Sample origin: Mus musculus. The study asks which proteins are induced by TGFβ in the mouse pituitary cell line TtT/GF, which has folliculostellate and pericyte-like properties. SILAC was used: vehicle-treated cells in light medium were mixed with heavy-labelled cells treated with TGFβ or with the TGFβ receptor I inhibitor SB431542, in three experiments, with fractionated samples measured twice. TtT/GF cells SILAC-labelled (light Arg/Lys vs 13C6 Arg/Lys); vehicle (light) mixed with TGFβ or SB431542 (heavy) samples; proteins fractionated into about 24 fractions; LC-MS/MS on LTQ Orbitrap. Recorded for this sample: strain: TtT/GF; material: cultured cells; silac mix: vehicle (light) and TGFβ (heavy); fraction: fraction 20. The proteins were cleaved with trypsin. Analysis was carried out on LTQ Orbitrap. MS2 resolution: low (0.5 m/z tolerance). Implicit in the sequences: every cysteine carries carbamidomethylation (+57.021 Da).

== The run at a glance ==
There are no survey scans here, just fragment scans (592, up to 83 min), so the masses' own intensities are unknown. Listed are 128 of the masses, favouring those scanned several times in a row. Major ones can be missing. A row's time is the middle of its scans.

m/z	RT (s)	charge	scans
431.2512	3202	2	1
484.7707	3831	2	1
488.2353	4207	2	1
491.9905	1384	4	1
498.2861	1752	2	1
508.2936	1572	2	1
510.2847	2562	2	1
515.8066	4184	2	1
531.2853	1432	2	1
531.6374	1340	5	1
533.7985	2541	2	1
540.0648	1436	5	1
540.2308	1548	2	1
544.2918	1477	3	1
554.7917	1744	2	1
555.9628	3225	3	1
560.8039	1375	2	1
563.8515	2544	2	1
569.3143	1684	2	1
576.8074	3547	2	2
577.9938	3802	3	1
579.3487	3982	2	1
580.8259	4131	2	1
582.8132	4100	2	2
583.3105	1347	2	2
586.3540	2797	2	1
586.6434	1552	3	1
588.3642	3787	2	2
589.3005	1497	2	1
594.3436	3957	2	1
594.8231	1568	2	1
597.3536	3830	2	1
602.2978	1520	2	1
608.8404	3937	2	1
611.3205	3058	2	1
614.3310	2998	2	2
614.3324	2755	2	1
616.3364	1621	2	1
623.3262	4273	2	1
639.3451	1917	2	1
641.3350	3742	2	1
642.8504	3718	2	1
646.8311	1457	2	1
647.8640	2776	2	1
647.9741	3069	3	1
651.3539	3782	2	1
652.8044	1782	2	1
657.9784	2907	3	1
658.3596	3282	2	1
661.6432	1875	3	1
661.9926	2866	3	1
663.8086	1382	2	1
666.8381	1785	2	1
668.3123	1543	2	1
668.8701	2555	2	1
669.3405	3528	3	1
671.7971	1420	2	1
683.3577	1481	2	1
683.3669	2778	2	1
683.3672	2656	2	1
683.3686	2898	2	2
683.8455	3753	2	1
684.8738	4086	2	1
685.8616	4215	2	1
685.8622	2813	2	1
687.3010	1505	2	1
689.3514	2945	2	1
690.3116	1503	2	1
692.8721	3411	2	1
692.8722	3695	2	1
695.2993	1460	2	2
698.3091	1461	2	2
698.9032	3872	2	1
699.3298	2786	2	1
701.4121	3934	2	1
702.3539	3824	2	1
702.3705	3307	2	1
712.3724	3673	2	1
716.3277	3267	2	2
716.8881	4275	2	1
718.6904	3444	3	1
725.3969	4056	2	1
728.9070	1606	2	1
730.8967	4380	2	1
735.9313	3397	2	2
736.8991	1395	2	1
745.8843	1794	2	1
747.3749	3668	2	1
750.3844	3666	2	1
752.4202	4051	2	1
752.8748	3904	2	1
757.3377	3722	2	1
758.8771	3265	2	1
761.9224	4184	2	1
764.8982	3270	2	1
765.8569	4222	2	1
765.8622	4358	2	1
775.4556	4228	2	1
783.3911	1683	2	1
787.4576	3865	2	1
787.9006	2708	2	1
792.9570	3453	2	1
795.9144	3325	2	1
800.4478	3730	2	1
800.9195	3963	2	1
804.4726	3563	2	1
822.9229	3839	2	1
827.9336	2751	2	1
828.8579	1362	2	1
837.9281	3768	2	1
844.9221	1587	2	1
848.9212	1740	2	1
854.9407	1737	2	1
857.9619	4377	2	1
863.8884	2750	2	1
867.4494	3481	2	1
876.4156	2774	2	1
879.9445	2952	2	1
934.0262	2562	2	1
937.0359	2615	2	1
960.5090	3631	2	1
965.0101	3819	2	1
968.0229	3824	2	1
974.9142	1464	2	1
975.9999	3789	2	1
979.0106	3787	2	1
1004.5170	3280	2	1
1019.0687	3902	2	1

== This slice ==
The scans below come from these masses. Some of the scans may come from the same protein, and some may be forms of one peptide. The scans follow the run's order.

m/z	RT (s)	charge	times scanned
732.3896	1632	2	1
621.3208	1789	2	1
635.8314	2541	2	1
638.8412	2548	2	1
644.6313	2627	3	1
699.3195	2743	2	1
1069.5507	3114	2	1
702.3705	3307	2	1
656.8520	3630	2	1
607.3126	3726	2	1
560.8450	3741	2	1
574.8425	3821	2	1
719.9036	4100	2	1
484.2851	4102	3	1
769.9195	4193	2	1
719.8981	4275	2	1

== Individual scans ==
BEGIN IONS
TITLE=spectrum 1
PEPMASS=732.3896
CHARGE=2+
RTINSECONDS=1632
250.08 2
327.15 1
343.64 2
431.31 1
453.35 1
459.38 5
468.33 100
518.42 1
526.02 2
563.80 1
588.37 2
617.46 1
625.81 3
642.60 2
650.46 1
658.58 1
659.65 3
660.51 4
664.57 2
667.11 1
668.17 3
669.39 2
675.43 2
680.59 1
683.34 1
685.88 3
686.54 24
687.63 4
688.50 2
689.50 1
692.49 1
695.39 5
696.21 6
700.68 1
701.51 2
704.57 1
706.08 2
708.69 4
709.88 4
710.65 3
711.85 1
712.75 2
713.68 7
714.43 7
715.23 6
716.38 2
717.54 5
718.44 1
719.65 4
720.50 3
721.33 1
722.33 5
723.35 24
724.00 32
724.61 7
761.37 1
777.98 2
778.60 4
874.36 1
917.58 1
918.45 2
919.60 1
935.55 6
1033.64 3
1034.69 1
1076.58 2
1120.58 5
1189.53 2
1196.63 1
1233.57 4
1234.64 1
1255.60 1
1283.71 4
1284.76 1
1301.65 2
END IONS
Peptide call: NVLSDSR(+6)PASYSR(+6) 0.99
Protein: Coronin-1B (Coro1b, Q9WUM3)
Ion assignments: 468.33 = y8^2; 625.81 = y11^2; 686.54 = y6; 687.63 = y6 isotope; 723.35 = parent-18^2; 778.60 = b7; 935.55 = y8; 1120.58 = y10-17; 1233.57 = y11-17; 1234.64 = y11-17 isotope; 1283.71 = b12; 1284.76 = b12 isotope

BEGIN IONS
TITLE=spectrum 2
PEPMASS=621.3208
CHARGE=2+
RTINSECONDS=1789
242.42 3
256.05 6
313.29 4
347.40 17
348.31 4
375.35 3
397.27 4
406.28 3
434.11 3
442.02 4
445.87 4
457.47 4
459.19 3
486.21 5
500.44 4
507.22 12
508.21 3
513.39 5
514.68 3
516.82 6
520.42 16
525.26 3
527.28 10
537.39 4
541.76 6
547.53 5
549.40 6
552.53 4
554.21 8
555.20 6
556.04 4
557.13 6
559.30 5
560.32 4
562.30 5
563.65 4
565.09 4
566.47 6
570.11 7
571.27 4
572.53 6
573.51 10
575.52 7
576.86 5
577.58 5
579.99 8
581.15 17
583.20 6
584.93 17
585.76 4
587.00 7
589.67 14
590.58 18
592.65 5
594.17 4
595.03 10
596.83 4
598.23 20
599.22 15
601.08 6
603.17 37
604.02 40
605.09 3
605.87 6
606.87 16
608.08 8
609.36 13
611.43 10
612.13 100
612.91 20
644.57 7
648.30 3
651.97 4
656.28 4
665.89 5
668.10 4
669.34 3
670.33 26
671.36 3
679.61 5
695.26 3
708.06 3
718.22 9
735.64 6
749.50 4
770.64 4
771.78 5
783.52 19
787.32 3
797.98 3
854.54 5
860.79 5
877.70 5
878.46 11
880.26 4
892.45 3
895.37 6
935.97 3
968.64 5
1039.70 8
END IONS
Peptide call: TTANAIYCPPK(+6) 0.99
Protein: 26S proteasome non-ATPase regulatory subunit 11 (Psmd11, Q8BG32)
Ion assignments: 347.40 = y3; 459.19 = b5; 507.22 = y4; 508.21 = y4 isotope; 520.42 = y9^2; 554.21 = b6-18; 612.13 = parent-18^2; 670.33 = y5; 671.36 = y5 isotope; 783.52 = y6; 854.54 = y7; 878.46 = b8-17; 895.37 = b8

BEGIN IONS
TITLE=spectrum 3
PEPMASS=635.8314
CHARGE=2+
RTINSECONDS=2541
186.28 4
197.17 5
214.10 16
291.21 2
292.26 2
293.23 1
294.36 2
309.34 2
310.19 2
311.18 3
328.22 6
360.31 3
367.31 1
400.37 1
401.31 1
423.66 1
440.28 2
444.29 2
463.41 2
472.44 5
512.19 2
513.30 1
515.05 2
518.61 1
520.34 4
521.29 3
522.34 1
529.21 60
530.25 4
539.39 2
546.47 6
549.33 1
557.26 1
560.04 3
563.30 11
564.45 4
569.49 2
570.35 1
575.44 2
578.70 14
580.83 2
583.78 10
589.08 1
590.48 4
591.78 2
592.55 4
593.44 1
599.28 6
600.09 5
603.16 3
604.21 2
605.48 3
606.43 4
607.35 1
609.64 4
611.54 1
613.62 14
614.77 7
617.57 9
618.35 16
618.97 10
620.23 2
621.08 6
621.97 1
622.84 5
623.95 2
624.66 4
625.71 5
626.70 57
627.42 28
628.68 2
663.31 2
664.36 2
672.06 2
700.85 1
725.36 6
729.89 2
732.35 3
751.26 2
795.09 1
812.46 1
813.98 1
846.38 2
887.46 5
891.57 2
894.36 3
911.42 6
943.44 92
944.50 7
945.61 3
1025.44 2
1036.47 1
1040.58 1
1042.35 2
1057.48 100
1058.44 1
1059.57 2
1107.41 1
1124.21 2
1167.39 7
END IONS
Peptide call: NVNPNWSVNVK 0.99
Protein: Serine/threonine-protein kinase DCLK1 (Dclk1, Q9JLM8) (or a close relative)
Ion assignments: 197.17 = b2-17; 214.10 = b2; 311.18 = b3-17; 328.22 = b3; 360.31 = y3; 472.44 = y8^2; 529.21 = y9^2; 578.70 = y10^2; 626.70 = parent-18^2; 725.36 = b6; 732.35 = y6; 894.36 = b8-17; 911.42 = b8; 943.44 = y8; 944.50 = y8 isotope; 1057.48 = y9; 1058.44 = y9 isotope

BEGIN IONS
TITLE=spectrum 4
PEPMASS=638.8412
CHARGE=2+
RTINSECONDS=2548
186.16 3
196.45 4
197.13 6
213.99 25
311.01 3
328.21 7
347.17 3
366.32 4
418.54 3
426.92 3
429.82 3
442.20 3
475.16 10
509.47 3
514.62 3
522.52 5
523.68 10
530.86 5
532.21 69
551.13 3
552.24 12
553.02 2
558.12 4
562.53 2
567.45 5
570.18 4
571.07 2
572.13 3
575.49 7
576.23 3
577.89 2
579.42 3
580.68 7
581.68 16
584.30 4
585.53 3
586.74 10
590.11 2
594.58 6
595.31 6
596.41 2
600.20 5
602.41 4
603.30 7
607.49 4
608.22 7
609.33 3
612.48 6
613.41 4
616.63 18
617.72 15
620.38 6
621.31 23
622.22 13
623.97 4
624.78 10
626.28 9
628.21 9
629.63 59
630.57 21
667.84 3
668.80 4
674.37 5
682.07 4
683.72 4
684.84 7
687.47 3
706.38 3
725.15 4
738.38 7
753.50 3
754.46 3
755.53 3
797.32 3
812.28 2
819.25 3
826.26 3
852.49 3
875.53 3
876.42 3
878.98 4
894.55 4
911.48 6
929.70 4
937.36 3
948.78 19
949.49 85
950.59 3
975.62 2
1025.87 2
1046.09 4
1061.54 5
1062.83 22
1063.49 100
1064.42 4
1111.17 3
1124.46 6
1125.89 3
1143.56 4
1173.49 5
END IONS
Relative to scan 3, this peptide measures about 6.02 Da heavier. Recurring here: scan 3's b2, b3 and b8. Moved by the same mass, divided by the ion's charge: scan 3's y3 to 366.32, y6 to 738.38, y8 to 949.49, y8^2 to 475.16, y9 to 1063.49.
Peptide call: NVNPNWSVNVK(+6) 0.99
Protein: Serine/threonine-protein kinase DCLK1 (Dclk1, Q9JLM8) (or a close relative)
Ion assignments: 186.16 = a2; 197.13 = b2-17; 213.99 = b2; 311.01 = b3-17; 328.21 = b3; 366.32 = y3; 475.16 = y8^2; 532.21 = y9^2; 552.24 = y5; 581.68 = y10^2; 629.63 = parent-18^2; 738.38 = y6; 812.28 = b7; 852.49 = y7; 911.48 = b8; 949.49 = y8; 950.59 = y8 isotope; 1063.49 = y9; 1064.42 = y9 isotope; 1124.46 = b10

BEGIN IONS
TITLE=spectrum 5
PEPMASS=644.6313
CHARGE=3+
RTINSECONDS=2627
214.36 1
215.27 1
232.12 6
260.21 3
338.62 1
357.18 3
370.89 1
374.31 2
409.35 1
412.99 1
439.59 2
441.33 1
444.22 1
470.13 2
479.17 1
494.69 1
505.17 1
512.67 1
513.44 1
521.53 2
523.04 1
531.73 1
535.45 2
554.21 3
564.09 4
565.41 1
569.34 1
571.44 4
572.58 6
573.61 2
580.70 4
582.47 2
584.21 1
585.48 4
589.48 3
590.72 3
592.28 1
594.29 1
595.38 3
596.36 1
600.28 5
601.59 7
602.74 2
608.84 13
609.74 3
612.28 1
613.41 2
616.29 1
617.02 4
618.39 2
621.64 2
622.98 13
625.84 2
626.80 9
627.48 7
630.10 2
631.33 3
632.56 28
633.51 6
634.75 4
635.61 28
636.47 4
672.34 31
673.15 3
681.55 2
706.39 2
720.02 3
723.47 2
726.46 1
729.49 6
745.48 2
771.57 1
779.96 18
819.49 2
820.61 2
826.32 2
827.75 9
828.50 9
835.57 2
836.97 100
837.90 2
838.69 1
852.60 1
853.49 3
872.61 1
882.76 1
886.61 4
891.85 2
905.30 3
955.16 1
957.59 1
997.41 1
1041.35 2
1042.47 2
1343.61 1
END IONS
Peptide call: CVNTNPGFHCLPCPPR(+6) 0.99
Protein: Thrombospondin-2 (Thbs2, Q03350)
Ion assignments: 232.12 = a2; 595.38 = y9^2; 632.56 = y5; 633.51 = y5 isotope; 672.34 = y11^2; 729.49 = y12^2; 779.96 = y13^2; 827.75 = b14^2; 836.97 = y14^2; 886.61 = y15^2; 905.30 = y7

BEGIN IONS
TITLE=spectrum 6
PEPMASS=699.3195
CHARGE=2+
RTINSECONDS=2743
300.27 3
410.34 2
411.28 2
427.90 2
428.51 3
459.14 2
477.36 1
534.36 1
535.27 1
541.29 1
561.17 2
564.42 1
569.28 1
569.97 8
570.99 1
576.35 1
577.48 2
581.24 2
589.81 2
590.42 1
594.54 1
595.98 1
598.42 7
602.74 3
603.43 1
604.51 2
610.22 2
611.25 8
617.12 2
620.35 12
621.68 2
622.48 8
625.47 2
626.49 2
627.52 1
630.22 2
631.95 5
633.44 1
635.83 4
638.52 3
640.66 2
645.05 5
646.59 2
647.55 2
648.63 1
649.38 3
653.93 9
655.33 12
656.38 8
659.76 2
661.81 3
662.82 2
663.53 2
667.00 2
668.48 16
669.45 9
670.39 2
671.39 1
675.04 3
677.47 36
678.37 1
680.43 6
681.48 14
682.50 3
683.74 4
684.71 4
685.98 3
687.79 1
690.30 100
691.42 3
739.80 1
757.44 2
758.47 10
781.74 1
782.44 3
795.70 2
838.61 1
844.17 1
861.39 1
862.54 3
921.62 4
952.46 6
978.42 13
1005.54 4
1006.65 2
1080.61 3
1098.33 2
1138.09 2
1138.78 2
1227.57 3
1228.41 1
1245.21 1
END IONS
Peptide call: TGTCGYCGLQFK(+6) 0.99
Protein: NADH dehydrogenase [ubiquinone] iron-sulfur protein 6, mitochondrial (Ndufs6, P52503)
Ion assignments: 300.27 = y2; 410.34 = y3-18; 459.14 = b5-18; 569.97 = y9^2; 598.42 = y5; 611.25 = y10-18^2; 620.35 = y10^2; 690.30 = parent-18^2; 758.47 = y6; 782.44 = b7-18; 921.62 = y7; 952.46 = b9-18; 978.42 = y8; 1080.61 = b10-18; 1227.57 = b11-18; 1228.41 = b11-18 isotope

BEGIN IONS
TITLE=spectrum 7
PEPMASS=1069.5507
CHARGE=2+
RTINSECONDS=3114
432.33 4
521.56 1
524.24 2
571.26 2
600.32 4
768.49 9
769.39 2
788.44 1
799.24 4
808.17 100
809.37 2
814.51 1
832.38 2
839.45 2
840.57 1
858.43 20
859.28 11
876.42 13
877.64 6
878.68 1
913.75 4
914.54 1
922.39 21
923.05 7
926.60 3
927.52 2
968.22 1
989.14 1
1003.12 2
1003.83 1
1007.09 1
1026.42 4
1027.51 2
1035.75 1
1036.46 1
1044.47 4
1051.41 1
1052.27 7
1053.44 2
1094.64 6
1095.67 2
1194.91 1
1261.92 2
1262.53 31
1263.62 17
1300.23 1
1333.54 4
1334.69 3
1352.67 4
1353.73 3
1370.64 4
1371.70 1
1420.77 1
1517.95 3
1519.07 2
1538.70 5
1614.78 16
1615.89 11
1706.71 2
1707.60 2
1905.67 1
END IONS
Peptide call: FFQTPPSAPAPASAPAPAPTSK 0.99
Protein: MICAL-like protein 2 (Micall2, Q3TN34)
Ion assignments: 432.33 = y4; 524.24 = b4; 600.32 = y6; 768.49 = y8; 769.39 = y8 isotope; 808.17 = y18^2; 839.45 = y9; 858.43 = b8-18 or y19^2; 876.42 = b8; 922.39 = y20^2; 926.60 = y10; 927.52 = y10 isotope; 1026.42 = b10-18; 1044.47 = b10; 1094.64 = y12; 1095.67 = y12 isotope; 1262.53 = y14; 1263.62 = y14 isotope; 1333.54 = y15; 1334.69 = y15 isotope; 1352.67 = b14-18; 1370.64 = b14; 1371.70 = b14 isotope; 1517.95 = y17; 1519.07 = y17 isotope; 1538.70 = b16; 1614.78 = y18; 1615.89 = y18 isotope; 1706.71 = b18; 1707.60 = b18 isotope

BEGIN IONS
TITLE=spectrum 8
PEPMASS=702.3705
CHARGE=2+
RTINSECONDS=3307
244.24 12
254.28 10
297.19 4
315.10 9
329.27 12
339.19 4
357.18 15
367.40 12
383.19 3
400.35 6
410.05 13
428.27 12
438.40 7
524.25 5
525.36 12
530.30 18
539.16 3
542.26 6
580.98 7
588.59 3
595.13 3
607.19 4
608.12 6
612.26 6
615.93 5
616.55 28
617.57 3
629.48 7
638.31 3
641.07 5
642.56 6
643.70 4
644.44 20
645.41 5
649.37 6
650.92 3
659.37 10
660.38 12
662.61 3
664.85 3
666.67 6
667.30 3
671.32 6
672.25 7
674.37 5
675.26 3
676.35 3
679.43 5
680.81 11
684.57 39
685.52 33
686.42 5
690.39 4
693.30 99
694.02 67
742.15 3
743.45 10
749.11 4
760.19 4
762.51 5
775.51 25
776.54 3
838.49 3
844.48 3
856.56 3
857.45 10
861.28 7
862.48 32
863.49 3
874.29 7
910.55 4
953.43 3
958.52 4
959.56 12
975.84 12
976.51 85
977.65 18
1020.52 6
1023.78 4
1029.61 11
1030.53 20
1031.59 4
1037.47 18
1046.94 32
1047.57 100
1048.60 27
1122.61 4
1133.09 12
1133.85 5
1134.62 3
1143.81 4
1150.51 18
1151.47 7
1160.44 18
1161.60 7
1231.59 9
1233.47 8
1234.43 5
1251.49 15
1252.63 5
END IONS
Peptide call: TAAIANSMNYLTK(+6) 0.99
Protein: UDP-glucose:glycoprotein glucosyltransferase 1 (Uggt1, Q6P5E4)
Ion assignments: 244.24 = b3; 254.28 = y2; 329.27 = a4; 339.19 = b4-18; 357.18 = b4; 367.40 = y3; 400.35 = a5; 428.27 = b5; 525.36 = b6-17; 530.30 = y4; 542.26 = b6; 612.26 = b7-17; 616.55 = y11^2; 629.48 = b7; 644.44 = y5; 645.41 = y5 isotope; 693.30 = parent-18^2; 743.45 = b8-17; 775.51 = y6; 776.54 = y6 isotope; 844.48 = y7-18; 856.56 = b9-18; 857.45 = b9-17; 862.48 = y7; 863.49 = y7 isotope; 874.29 = b9; 958.52 = y8-18; 959.56 = y8-17; 976.51 = y8; 977.65 = y8 isotope; 1020.52 = b10-17; 1029.61 = y9-18; 1030.53 = y9-17; 1031.59 = y9-17 isotope; 1037.47 = b10; 1047.57 = y9; 1048.60 = y9 isotope; 1150.51 = b11; 1151.47 = b11 isotope; 1160.44 = y10; 1161.60 = y10 isotope; 1231.59 = y11; 1233.47 = b12-18; 1234.43 = b12-18 isotope; 1251.49 = b12; 1252.63 = b12 isotope

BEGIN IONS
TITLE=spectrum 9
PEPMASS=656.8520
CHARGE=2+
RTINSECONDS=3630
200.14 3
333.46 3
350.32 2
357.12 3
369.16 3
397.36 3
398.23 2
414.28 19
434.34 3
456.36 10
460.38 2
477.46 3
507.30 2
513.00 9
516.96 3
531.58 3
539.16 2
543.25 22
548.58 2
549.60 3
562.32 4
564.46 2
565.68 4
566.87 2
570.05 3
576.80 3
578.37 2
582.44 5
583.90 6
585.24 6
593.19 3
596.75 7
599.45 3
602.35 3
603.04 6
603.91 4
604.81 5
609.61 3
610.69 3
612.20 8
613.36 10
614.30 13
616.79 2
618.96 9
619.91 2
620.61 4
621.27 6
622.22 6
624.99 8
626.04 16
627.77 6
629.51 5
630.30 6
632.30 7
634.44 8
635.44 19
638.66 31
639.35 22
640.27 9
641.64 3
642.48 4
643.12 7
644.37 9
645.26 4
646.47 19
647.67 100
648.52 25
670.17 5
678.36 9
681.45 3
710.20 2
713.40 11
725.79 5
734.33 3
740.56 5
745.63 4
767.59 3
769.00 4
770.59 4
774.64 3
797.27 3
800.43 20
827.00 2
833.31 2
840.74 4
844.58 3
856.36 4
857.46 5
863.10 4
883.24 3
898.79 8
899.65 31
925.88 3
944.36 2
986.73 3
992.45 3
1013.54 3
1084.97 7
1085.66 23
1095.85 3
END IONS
Peptide call: NLWVSGLSSSTR(+6) 0.99
Protein: Scaffold attachment factor B2 (Safb2, Q80YR5)
Ion assignments: 200.14 = a2; 369.16 = y3; 397.36 = b3-17; 414.28 = b3; 456.36 = y4; 543.25 = y5; 639.35 = b6-18 or y6-17; 647.67 = parent-18^2; 713.40 = y7; 770.59 = b7; 800.43 = y8; 857.46 = b8; 899.65 = y9; 1013.54 = b10-18; 1085.66 = y10

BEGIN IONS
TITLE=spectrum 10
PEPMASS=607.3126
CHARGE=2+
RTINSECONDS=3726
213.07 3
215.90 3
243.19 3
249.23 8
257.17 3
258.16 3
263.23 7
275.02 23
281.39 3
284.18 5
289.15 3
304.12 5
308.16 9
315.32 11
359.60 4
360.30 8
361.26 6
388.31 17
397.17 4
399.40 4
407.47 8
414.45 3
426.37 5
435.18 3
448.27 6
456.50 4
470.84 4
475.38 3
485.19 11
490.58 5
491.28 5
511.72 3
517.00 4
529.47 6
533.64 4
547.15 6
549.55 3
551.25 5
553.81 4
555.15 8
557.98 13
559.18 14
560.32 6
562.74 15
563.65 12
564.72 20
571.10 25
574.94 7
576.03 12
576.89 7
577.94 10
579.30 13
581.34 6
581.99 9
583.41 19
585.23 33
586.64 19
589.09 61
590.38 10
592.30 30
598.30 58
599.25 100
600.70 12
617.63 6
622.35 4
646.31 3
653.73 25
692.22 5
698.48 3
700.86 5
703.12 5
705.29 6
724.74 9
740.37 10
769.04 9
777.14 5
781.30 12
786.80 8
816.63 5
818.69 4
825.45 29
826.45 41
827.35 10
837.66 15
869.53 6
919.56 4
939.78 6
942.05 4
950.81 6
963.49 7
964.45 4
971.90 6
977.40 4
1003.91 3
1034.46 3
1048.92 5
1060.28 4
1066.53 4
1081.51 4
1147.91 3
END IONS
Peptide call: CNIPIMGFQK(+6) 0.95
Protein: Lysyl oxidase homolog 2 (Loxl2, P58022)
Ion assignments: 263.23 = y2-18; 275.02 = b2; 485.19 = b4 or y4; 581.34 = b5-17; 826.45 = y7; 827.35 = y7 isotope

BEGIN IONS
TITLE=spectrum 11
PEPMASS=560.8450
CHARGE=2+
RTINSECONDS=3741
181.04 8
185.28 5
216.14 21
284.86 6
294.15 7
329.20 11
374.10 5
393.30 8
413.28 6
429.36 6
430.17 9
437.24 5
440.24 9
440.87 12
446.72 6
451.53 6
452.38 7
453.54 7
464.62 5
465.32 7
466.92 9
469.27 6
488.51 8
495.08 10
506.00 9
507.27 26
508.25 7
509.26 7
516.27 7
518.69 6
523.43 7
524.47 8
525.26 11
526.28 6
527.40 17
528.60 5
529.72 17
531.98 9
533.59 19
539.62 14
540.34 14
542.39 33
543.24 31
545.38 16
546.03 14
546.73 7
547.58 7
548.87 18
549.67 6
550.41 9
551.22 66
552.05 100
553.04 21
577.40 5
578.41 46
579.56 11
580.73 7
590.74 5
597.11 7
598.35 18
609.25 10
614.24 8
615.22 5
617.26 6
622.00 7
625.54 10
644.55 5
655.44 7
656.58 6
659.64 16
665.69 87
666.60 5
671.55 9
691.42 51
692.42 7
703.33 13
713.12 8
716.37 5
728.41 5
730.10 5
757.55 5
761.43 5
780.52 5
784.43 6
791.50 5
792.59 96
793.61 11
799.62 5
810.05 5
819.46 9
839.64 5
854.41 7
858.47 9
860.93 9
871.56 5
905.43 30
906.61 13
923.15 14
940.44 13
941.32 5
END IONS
Peptide call: TNITLANVIR(+6) 0.99
Protein: Actin-binding protein WASF2 (Wasf2, Q8BH43)
Ion assignments: 181.04 = y1; 216.14 = b2; 294.15 = y2; 329.20 = b3; 393.30 = y3; 413.28 = b4-17; 430.17 = b4; 507.27 = y4; 508.25 = y4 isotope; 525.26 = b5-18; 552.05 = parent-18^2; 578.41 = y5; 579.56 = y5 isotope; 614.24 = b6; 691.42 = y6; 692.42 = y6 isotope; 728.41 = b7; 792.59 = y7; 793.61 = y7 isotope; 905.43 = y8; 906.61 = y8 isotope; 940.44 = b9; 941.32 = b9 isotope

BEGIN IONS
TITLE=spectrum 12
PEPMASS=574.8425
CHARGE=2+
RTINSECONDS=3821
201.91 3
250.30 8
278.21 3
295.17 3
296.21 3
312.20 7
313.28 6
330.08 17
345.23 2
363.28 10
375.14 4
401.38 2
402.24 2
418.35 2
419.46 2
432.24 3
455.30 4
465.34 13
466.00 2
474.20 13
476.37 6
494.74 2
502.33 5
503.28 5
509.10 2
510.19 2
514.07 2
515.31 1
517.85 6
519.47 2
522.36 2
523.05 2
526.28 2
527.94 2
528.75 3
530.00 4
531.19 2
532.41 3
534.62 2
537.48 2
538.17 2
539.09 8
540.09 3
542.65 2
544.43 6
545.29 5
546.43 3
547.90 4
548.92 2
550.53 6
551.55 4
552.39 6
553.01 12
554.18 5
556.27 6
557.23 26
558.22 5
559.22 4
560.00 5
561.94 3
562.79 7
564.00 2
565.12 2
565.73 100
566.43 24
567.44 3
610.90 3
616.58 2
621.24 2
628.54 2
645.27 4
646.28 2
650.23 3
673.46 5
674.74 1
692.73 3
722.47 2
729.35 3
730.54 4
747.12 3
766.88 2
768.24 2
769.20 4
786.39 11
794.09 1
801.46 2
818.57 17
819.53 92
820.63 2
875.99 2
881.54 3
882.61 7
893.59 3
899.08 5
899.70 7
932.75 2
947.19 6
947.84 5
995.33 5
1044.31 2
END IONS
Peptide call: NSQPFVLLPK(+6) 0.99
Protein: Protein Niban 1 (Niban1, Q3UW53)
Ion assignments: 250.30 = y2; 312.20 = b3-18; 330.08 = b3; 363.28 = y3; 474.20 = y8^2; 476.37 = y4; 556.27 = b5-18; 557.23 = b5-17; 558.22 = b5-17 isotope; 565.73 = parent-18^2; 673.46 = b6; 786.39 = b7; 819.53 = y7; 820.63 = y7 isotope; 881.54 = b8-18

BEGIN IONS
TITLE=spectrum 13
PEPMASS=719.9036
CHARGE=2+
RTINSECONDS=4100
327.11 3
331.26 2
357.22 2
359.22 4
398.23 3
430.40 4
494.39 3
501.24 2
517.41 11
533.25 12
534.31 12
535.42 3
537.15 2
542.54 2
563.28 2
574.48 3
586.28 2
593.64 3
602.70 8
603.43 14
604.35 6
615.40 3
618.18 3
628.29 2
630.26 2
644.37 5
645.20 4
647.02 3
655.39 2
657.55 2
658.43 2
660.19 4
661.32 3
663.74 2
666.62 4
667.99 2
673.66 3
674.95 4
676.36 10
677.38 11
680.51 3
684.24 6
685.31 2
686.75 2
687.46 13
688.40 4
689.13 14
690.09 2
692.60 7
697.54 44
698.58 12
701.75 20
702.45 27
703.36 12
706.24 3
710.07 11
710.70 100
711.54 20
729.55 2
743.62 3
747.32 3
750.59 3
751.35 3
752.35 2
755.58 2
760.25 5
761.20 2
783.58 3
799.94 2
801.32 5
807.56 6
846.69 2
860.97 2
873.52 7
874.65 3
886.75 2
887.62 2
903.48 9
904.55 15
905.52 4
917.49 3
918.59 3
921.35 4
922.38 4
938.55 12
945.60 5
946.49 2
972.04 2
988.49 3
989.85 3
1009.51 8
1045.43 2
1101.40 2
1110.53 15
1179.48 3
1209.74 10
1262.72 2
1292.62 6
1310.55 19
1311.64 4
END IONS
Peptide call: KTVTAMDVVYALK 0.99
Protein: Histone H4 (H4c1, P62806)
Ion assignments: 331.26 = y3; 430.40 = b4; 494.39 = y4; 501.24 = b5; 615.40 = b6-17; 710.70 = parent-18^2; 747.32 = b7; 807.56 = y7; 938.55 = y8; 945.60 = b9; 946.49 = b9 isotope; 1009.51 = y9; 1110.53 = y10; 1179.48 = b11; 1209.74 = y11; 1310.55 = y12; 1311.64 = y12 isotope

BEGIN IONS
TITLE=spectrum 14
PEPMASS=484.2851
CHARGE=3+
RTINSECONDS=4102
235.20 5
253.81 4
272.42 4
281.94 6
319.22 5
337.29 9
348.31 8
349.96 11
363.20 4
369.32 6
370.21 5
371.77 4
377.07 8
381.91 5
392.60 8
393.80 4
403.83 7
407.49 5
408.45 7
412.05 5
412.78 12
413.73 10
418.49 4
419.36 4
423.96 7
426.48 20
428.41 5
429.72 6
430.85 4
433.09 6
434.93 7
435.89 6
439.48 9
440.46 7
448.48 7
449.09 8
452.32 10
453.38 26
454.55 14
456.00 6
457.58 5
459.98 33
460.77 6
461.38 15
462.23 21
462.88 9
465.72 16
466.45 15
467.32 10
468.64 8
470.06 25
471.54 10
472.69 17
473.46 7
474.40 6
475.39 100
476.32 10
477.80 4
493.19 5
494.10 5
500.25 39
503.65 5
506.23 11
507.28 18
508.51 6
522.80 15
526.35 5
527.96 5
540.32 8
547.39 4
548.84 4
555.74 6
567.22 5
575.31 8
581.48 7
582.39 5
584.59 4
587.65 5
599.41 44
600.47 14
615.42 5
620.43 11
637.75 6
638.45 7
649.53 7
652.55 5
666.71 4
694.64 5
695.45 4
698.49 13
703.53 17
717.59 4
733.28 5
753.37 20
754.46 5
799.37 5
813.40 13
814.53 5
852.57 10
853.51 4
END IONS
Peptide call: K(+6)TVTAMDVVYALK(+6) 0.99
Protein: Histone H4 (H4c1, P62806)
Ion assignments: 337.29 = y3; 349.96 = y6^2; 472.69 = y8^2; 500.25 = y4; 507.28 = b5; 599.41 = y5; 600.47 = y5 isotope; 698.49 = y6; 753.37 = b7; 754.46 = b7 isotope; 813.40 = y7; 814.53 = y7 isotope; 852.57 = b8; 853.51 = b8 isotope

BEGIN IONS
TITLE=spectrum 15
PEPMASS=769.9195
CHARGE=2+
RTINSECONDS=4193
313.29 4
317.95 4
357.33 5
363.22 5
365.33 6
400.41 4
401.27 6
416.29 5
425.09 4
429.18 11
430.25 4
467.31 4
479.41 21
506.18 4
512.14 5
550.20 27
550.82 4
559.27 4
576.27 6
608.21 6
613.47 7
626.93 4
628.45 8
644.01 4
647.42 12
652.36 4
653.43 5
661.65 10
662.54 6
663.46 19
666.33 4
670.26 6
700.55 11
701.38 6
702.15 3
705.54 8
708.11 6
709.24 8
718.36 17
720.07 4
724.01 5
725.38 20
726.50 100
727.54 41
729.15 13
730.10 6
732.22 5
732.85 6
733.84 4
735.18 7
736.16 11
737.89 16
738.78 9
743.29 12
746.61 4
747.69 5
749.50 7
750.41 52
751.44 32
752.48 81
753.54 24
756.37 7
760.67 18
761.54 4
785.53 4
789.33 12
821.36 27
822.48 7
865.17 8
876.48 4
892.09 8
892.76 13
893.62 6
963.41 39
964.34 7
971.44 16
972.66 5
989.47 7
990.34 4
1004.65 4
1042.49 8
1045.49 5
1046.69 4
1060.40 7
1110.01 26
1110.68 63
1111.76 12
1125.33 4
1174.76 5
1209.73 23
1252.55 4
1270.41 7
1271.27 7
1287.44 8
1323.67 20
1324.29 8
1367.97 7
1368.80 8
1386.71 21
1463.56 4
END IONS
Peptide call: SQNVM(ox)AAASIANIVK(+6) 0.99
Protein: T-complex protein 1 subunit alpha (Tcp1, P11983)
Ion assignments: 365.33 = y3; 401.27 = a4; 429.18 = b4; 430.25 = b4 isotope; 479.41 = y4; 550.20 = y5; 559.27 = b5-17; 576.27 = b5; 647.42 = b6; 663.46 = y6; 718.36 = b7; 726.50 = y14^2; 750.41 = y7; 751.44 = y7 isotope; 760.67 = parent-18^2; 789.33 = b8; 821.36 = y8; 822.48 = y8 isotope; 876.48 = b9; 892.76 = y9; 893.62 = y9 isotope; 963.41 = y10; 964.34 = y10 isotope; 971.44 = b10-18; 989.47 = b10; 990.34 = b10 isotope; 1042.49 = b11-18; 1060.40 = b11; 1110.68 = y11; 1111.76 = y11 isotope; 1209.73 = y12; 1323.67 = y13; 1368.80 = b14-18; 1386.71 = b14

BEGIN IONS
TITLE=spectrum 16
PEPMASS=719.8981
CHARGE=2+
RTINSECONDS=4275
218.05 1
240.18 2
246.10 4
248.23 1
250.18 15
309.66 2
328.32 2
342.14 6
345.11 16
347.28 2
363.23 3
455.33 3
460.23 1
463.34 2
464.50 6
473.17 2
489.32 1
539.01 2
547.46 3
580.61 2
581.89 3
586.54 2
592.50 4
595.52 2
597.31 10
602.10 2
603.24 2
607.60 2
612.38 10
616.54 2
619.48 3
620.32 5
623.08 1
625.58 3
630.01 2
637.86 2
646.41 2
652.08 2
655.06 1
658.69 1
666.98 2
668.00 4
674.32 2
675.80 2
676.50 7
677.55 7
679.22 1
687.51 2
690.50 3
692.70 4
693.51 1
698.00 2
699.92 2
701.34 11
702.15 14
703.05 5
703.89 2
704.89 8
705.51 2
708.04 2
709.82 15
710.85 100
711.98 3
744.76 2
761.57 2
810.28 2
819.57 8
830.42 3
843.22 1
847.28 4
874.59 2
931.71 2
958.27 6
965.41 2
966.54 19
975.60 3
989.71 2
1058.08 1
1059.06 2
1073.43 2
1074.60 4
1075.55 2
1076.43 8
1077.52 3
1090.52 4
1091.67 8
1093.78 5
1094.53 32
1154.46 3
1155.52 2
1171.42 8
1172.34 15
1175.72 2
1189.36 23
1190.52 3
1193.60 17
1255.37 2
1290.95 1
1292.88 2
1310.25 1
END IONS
Peptide call: NMVQFNLQTLPK(+6) 0.99
Protein: Eukaryotic translation initiation factor 3 subunit D (Eif3d, O70194)
Ion assignments: 246.10 = b2; 250.18 = y2; 345.11 = b3; 363.23 = y3; 473.17 = b4; 597.31 = y10^2; 620.32 = b5; 705.51 = y6; 710.85 = parent-18^2; 819.57 = y7; 830.42 = b7-17; 847.28 = b7; 966.54 = y8; 975.60 = b8; 1076.43 = b9; 1094.53 = y9; 1171.42 = b10-18; 1172.34 = b10-17; 1189.36 = b10; 1190.52 = b10 isotope; 1193.60 = y10

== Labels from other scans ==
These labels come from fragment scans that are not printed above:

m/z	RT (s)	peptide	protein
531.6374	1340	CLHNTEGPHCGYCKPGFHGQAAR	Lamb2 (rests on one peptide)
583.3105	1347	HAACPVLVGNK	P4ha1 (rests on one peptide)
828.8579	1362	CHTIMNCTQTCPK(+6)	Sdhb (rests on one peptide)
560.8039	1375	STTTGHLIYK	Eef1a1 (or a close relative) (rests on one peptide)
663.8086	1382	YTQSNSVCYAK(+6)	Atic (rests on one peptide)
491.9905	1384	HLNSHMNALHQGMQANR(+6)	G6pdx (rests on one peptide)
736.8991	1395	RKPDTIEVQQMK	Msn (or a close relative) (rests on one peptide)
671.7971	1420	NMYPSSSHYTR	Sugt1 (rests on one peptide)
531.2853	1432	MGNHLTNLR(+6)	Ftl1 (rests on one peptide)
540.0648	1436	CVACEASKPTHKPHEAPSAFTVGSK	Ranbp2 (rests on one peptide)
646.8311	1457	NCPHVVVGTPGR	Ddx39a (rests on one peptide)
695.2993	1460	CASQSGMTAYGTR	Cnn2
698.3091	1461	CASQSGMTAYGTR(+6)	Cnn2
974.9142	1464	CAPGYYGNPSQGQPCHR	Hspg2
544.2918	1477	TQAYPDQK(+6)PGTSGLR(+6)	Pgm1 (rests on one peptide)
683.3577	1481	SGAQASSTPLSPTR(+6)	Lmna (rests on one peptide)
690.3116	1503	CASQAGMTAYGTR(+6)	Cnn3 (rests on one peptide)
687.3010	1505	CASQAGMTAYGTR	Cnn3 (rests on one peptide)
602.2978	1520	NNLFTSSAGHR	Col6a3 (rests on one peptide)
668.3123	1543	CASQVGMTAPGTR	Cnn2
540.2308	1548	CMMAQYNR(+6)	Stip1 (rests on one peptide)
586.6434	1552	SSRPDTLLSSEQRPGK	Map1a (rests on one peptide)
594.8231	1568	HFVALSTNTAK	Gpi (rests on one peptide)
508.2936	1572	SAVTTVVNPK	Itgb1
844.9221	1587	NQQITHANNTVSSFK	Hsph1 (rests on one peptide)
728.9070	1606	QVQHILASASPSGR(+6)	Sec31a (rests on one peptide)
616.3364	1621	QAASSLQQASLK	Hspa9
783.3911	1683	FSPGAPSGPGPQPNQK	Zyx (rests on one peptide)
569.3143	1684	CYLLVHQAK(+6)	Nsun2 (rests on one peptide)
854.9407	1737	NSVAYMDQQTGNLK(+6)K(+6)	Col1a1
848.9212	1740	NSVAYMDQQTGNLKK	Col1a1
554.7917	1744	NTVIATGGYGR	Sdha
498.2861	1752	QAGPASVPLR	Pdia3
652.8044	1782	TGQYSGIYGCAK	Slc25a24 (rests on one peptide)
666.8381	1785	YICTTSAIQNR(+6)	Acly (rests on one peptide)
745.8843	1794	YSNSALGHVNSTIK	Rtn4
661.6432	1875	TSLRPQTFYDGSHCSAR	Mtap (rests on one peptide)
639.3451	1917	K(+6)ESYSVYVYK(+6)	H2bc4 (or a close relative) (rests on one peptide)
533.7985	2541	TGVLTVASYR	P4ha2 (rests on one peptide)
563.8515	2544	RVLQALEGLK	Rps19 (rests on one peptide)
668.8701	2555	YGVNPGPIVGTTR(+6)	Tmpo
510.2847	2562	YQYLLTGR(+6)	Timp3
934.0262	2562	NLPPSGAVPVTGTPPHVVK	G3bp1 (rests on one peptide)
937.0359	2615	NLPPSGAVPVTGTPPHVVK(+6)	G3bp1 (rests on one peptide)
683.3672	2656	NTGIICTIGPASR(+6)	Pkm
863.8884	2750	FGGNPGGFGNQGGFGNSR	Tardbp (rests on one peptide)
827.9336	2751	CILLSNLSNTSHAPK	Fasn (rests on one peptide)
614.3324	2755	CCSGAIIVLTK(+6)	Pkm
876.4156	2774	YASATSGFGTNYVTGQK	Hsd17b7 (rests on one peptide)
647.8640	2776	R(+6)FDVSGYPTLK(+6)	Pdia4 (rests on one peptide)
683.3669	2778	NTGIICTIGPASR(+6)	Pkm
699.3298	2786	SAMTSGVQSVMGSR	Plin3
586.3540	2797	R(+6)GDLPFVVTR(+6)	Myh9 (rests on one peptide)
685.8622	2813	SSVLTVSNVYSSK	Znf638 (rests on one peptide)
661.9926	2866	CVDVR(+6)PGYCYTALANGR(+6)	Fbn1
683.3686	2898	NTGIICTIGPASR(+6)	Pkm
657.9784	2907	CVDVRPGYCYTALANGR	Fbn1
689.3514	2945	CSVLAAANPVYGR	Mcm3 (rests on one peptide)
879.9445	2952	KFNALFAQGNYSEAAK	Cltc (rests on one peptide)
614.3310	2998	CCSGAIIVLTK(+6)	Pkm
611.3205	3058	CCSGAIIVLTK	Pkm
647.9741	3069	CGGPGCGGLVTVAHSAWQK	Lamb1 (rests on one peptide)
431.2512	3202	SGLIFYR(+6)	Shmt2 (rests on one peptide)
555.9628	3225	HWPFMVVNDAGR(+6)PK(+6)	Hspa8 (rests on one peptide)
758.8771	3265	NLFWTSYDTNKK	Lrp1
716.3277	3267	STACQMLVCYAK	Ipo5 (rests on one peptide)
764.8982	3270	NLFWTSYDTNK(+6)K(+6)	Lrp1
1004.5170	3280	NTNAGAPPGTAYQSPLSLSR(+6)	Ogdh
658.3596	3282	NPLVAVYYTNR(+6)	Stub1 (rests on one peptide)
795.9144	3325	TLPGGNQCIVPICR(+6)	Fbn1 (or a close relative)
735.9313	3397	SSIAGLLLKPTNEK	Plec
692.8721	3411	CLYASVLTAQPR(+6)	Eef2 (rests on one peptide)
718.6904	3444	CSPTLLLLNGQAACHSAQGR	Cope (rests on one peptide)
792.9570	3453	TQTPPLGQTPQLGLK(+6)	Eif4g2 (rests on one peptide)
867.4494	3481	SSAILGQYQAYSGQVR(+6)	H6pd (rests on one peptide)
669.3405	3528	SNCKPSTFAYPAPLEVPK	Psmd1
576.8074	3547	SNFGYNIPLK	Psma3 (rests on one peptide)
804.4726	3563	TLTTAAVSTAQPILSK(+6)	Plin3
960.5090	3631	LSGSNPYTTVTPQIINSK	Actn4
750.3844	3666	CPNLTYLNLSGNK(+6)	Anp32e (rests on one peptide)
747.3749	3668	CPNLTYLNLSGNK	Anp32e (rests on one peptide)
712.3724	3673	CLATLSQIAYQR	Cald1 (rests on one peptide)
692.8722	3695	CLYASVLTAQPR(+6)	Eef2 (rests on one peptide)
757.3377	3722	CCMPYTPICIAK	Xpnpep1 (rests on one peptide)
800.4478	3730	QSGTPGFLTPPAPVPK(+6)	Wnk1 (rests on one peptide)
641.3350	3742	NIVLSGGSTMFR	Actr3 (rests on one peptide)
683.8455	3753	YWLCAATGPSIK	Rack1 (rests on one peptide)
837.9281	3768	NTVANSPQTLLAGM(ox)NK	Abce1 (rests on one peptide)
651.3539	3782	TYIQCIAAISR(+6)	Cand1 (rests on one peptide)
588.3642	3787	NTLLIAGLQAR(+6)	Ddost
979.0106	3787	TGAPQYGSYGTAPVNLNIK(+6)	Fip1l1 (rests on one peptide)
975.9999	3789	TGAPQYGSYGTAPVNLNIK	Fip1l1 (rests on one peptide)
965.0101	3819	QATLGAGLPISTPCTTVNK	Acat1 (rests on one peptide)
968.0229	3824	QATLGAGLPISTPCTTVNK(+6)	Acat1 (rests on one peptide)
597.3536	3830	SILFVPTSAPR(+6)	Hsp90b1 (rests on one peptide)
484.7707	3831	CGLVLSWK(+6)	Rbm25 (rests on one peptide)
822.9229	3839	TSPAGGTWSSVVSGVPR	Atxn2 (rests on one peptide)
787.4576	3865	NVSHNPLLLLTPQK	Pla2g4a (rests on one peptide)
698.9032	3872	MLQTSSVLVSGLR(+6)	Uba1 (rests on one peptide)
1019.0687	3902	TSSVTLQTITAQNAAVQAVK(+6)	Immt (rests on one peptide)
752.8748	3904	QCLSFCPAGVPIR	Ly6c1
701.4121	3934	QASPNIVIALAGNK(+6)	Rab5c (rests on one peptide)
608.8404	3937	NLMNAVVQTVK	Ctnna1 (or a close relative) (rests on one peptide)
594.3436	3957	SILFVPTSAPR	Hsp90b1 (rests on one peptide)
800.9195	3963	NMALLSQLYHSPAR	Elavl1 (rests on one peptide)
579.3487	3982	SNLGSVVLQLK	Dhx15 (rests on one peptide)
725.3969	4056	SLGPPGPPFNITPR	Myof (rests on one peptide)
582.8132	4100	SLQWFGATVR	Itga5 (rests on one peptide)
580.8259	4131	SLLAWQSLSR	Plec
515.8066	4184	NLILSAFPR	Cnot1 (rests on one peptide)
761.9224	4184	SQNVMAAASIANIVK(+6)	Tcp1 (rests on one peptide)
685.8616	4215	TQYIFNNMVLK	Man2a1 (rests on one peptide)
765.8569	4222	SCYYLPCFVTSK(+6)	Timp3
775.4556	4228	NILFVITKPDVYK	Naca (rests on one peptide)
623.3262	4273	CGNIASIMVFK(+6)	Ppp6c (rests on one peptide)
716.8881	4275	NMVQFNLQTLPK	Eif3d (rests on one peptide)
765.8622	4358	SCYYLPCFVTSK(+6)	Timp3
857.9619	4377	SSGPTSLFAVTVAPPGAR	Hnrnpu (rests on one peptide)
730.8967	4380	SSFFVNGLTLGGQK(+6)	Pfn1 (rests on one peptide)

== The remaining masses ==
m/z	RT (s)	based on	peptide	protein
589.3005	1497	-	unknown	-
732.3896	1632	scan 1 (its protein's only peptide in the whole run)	NVLSDSR(+6)PASYSR(+6)	Coro1b (rests on one peptide)
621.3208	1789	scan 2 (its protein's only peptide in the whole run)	TTANAIYCPPK(+6)	Psmd11 (rests on one peptide)
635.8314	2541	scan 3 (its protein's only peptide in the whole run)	NVNPNWSVNVK	Dclk1 (or a close relative) (rests on one peptide)
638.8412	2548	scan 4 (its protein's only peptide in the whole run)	NVNPNWSVNVK(+6)	Dclk1 (or a close relative) (rests on one peptide)
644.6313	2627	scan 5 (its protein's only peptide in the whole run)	CVNTNPGFHCLPCPPR(+6)	Thbs2 (rests on one peptide)
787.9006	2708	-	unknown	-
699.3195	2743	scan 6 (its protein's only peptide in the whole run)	TGTCGYCGLQFK(+6)	Ndufs6 (rests on one peptide)
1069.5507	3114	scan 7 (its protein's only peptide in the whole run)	FFQTPPSAPAPASAPAPAPTSK	Micall2 (rests on one peptide)
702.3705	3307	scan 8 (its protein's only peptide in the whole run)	TAAIANSMNYLTK(+6)	Uggt1 (rests on one peptide)
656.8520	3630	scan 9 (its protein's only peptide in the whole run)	NLWVSGLSSSTR(+6)	Safb2 (rests on one peptide)
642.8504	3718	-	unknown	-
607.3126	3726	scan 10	CNIPIMGFQK(+6)	Loxl2
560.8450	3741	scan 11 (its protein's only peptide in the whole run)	TNITLANVIR(+6)	Wasf2 (rests on one peptide)
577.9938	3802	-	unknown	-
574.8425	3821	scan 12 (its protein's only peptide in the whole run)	NSQPFVLLPK(+6)	Niban1 (rests on one peptide)
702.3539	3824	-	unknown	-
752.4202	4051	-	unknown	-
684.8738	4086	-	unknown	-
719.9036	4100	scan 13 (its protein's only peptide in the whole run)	KTVTAMDVVYALK	H4c1 (rests on one peptide)
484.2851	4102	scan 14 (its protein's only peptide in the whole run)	K(+6)TVTAMDVVYALK(+6)	H4c1 (rests on one peptide)
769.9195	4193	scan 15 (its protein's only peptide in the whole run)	SQNVM(ox)AAASIANIVK(+6)	Tcp1 (rests on one peptide)
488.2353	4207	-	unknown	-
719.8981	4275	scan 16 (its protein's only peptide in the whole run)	NMVQFNLQTLPK(+6)	Eif3d (rests on one peptide)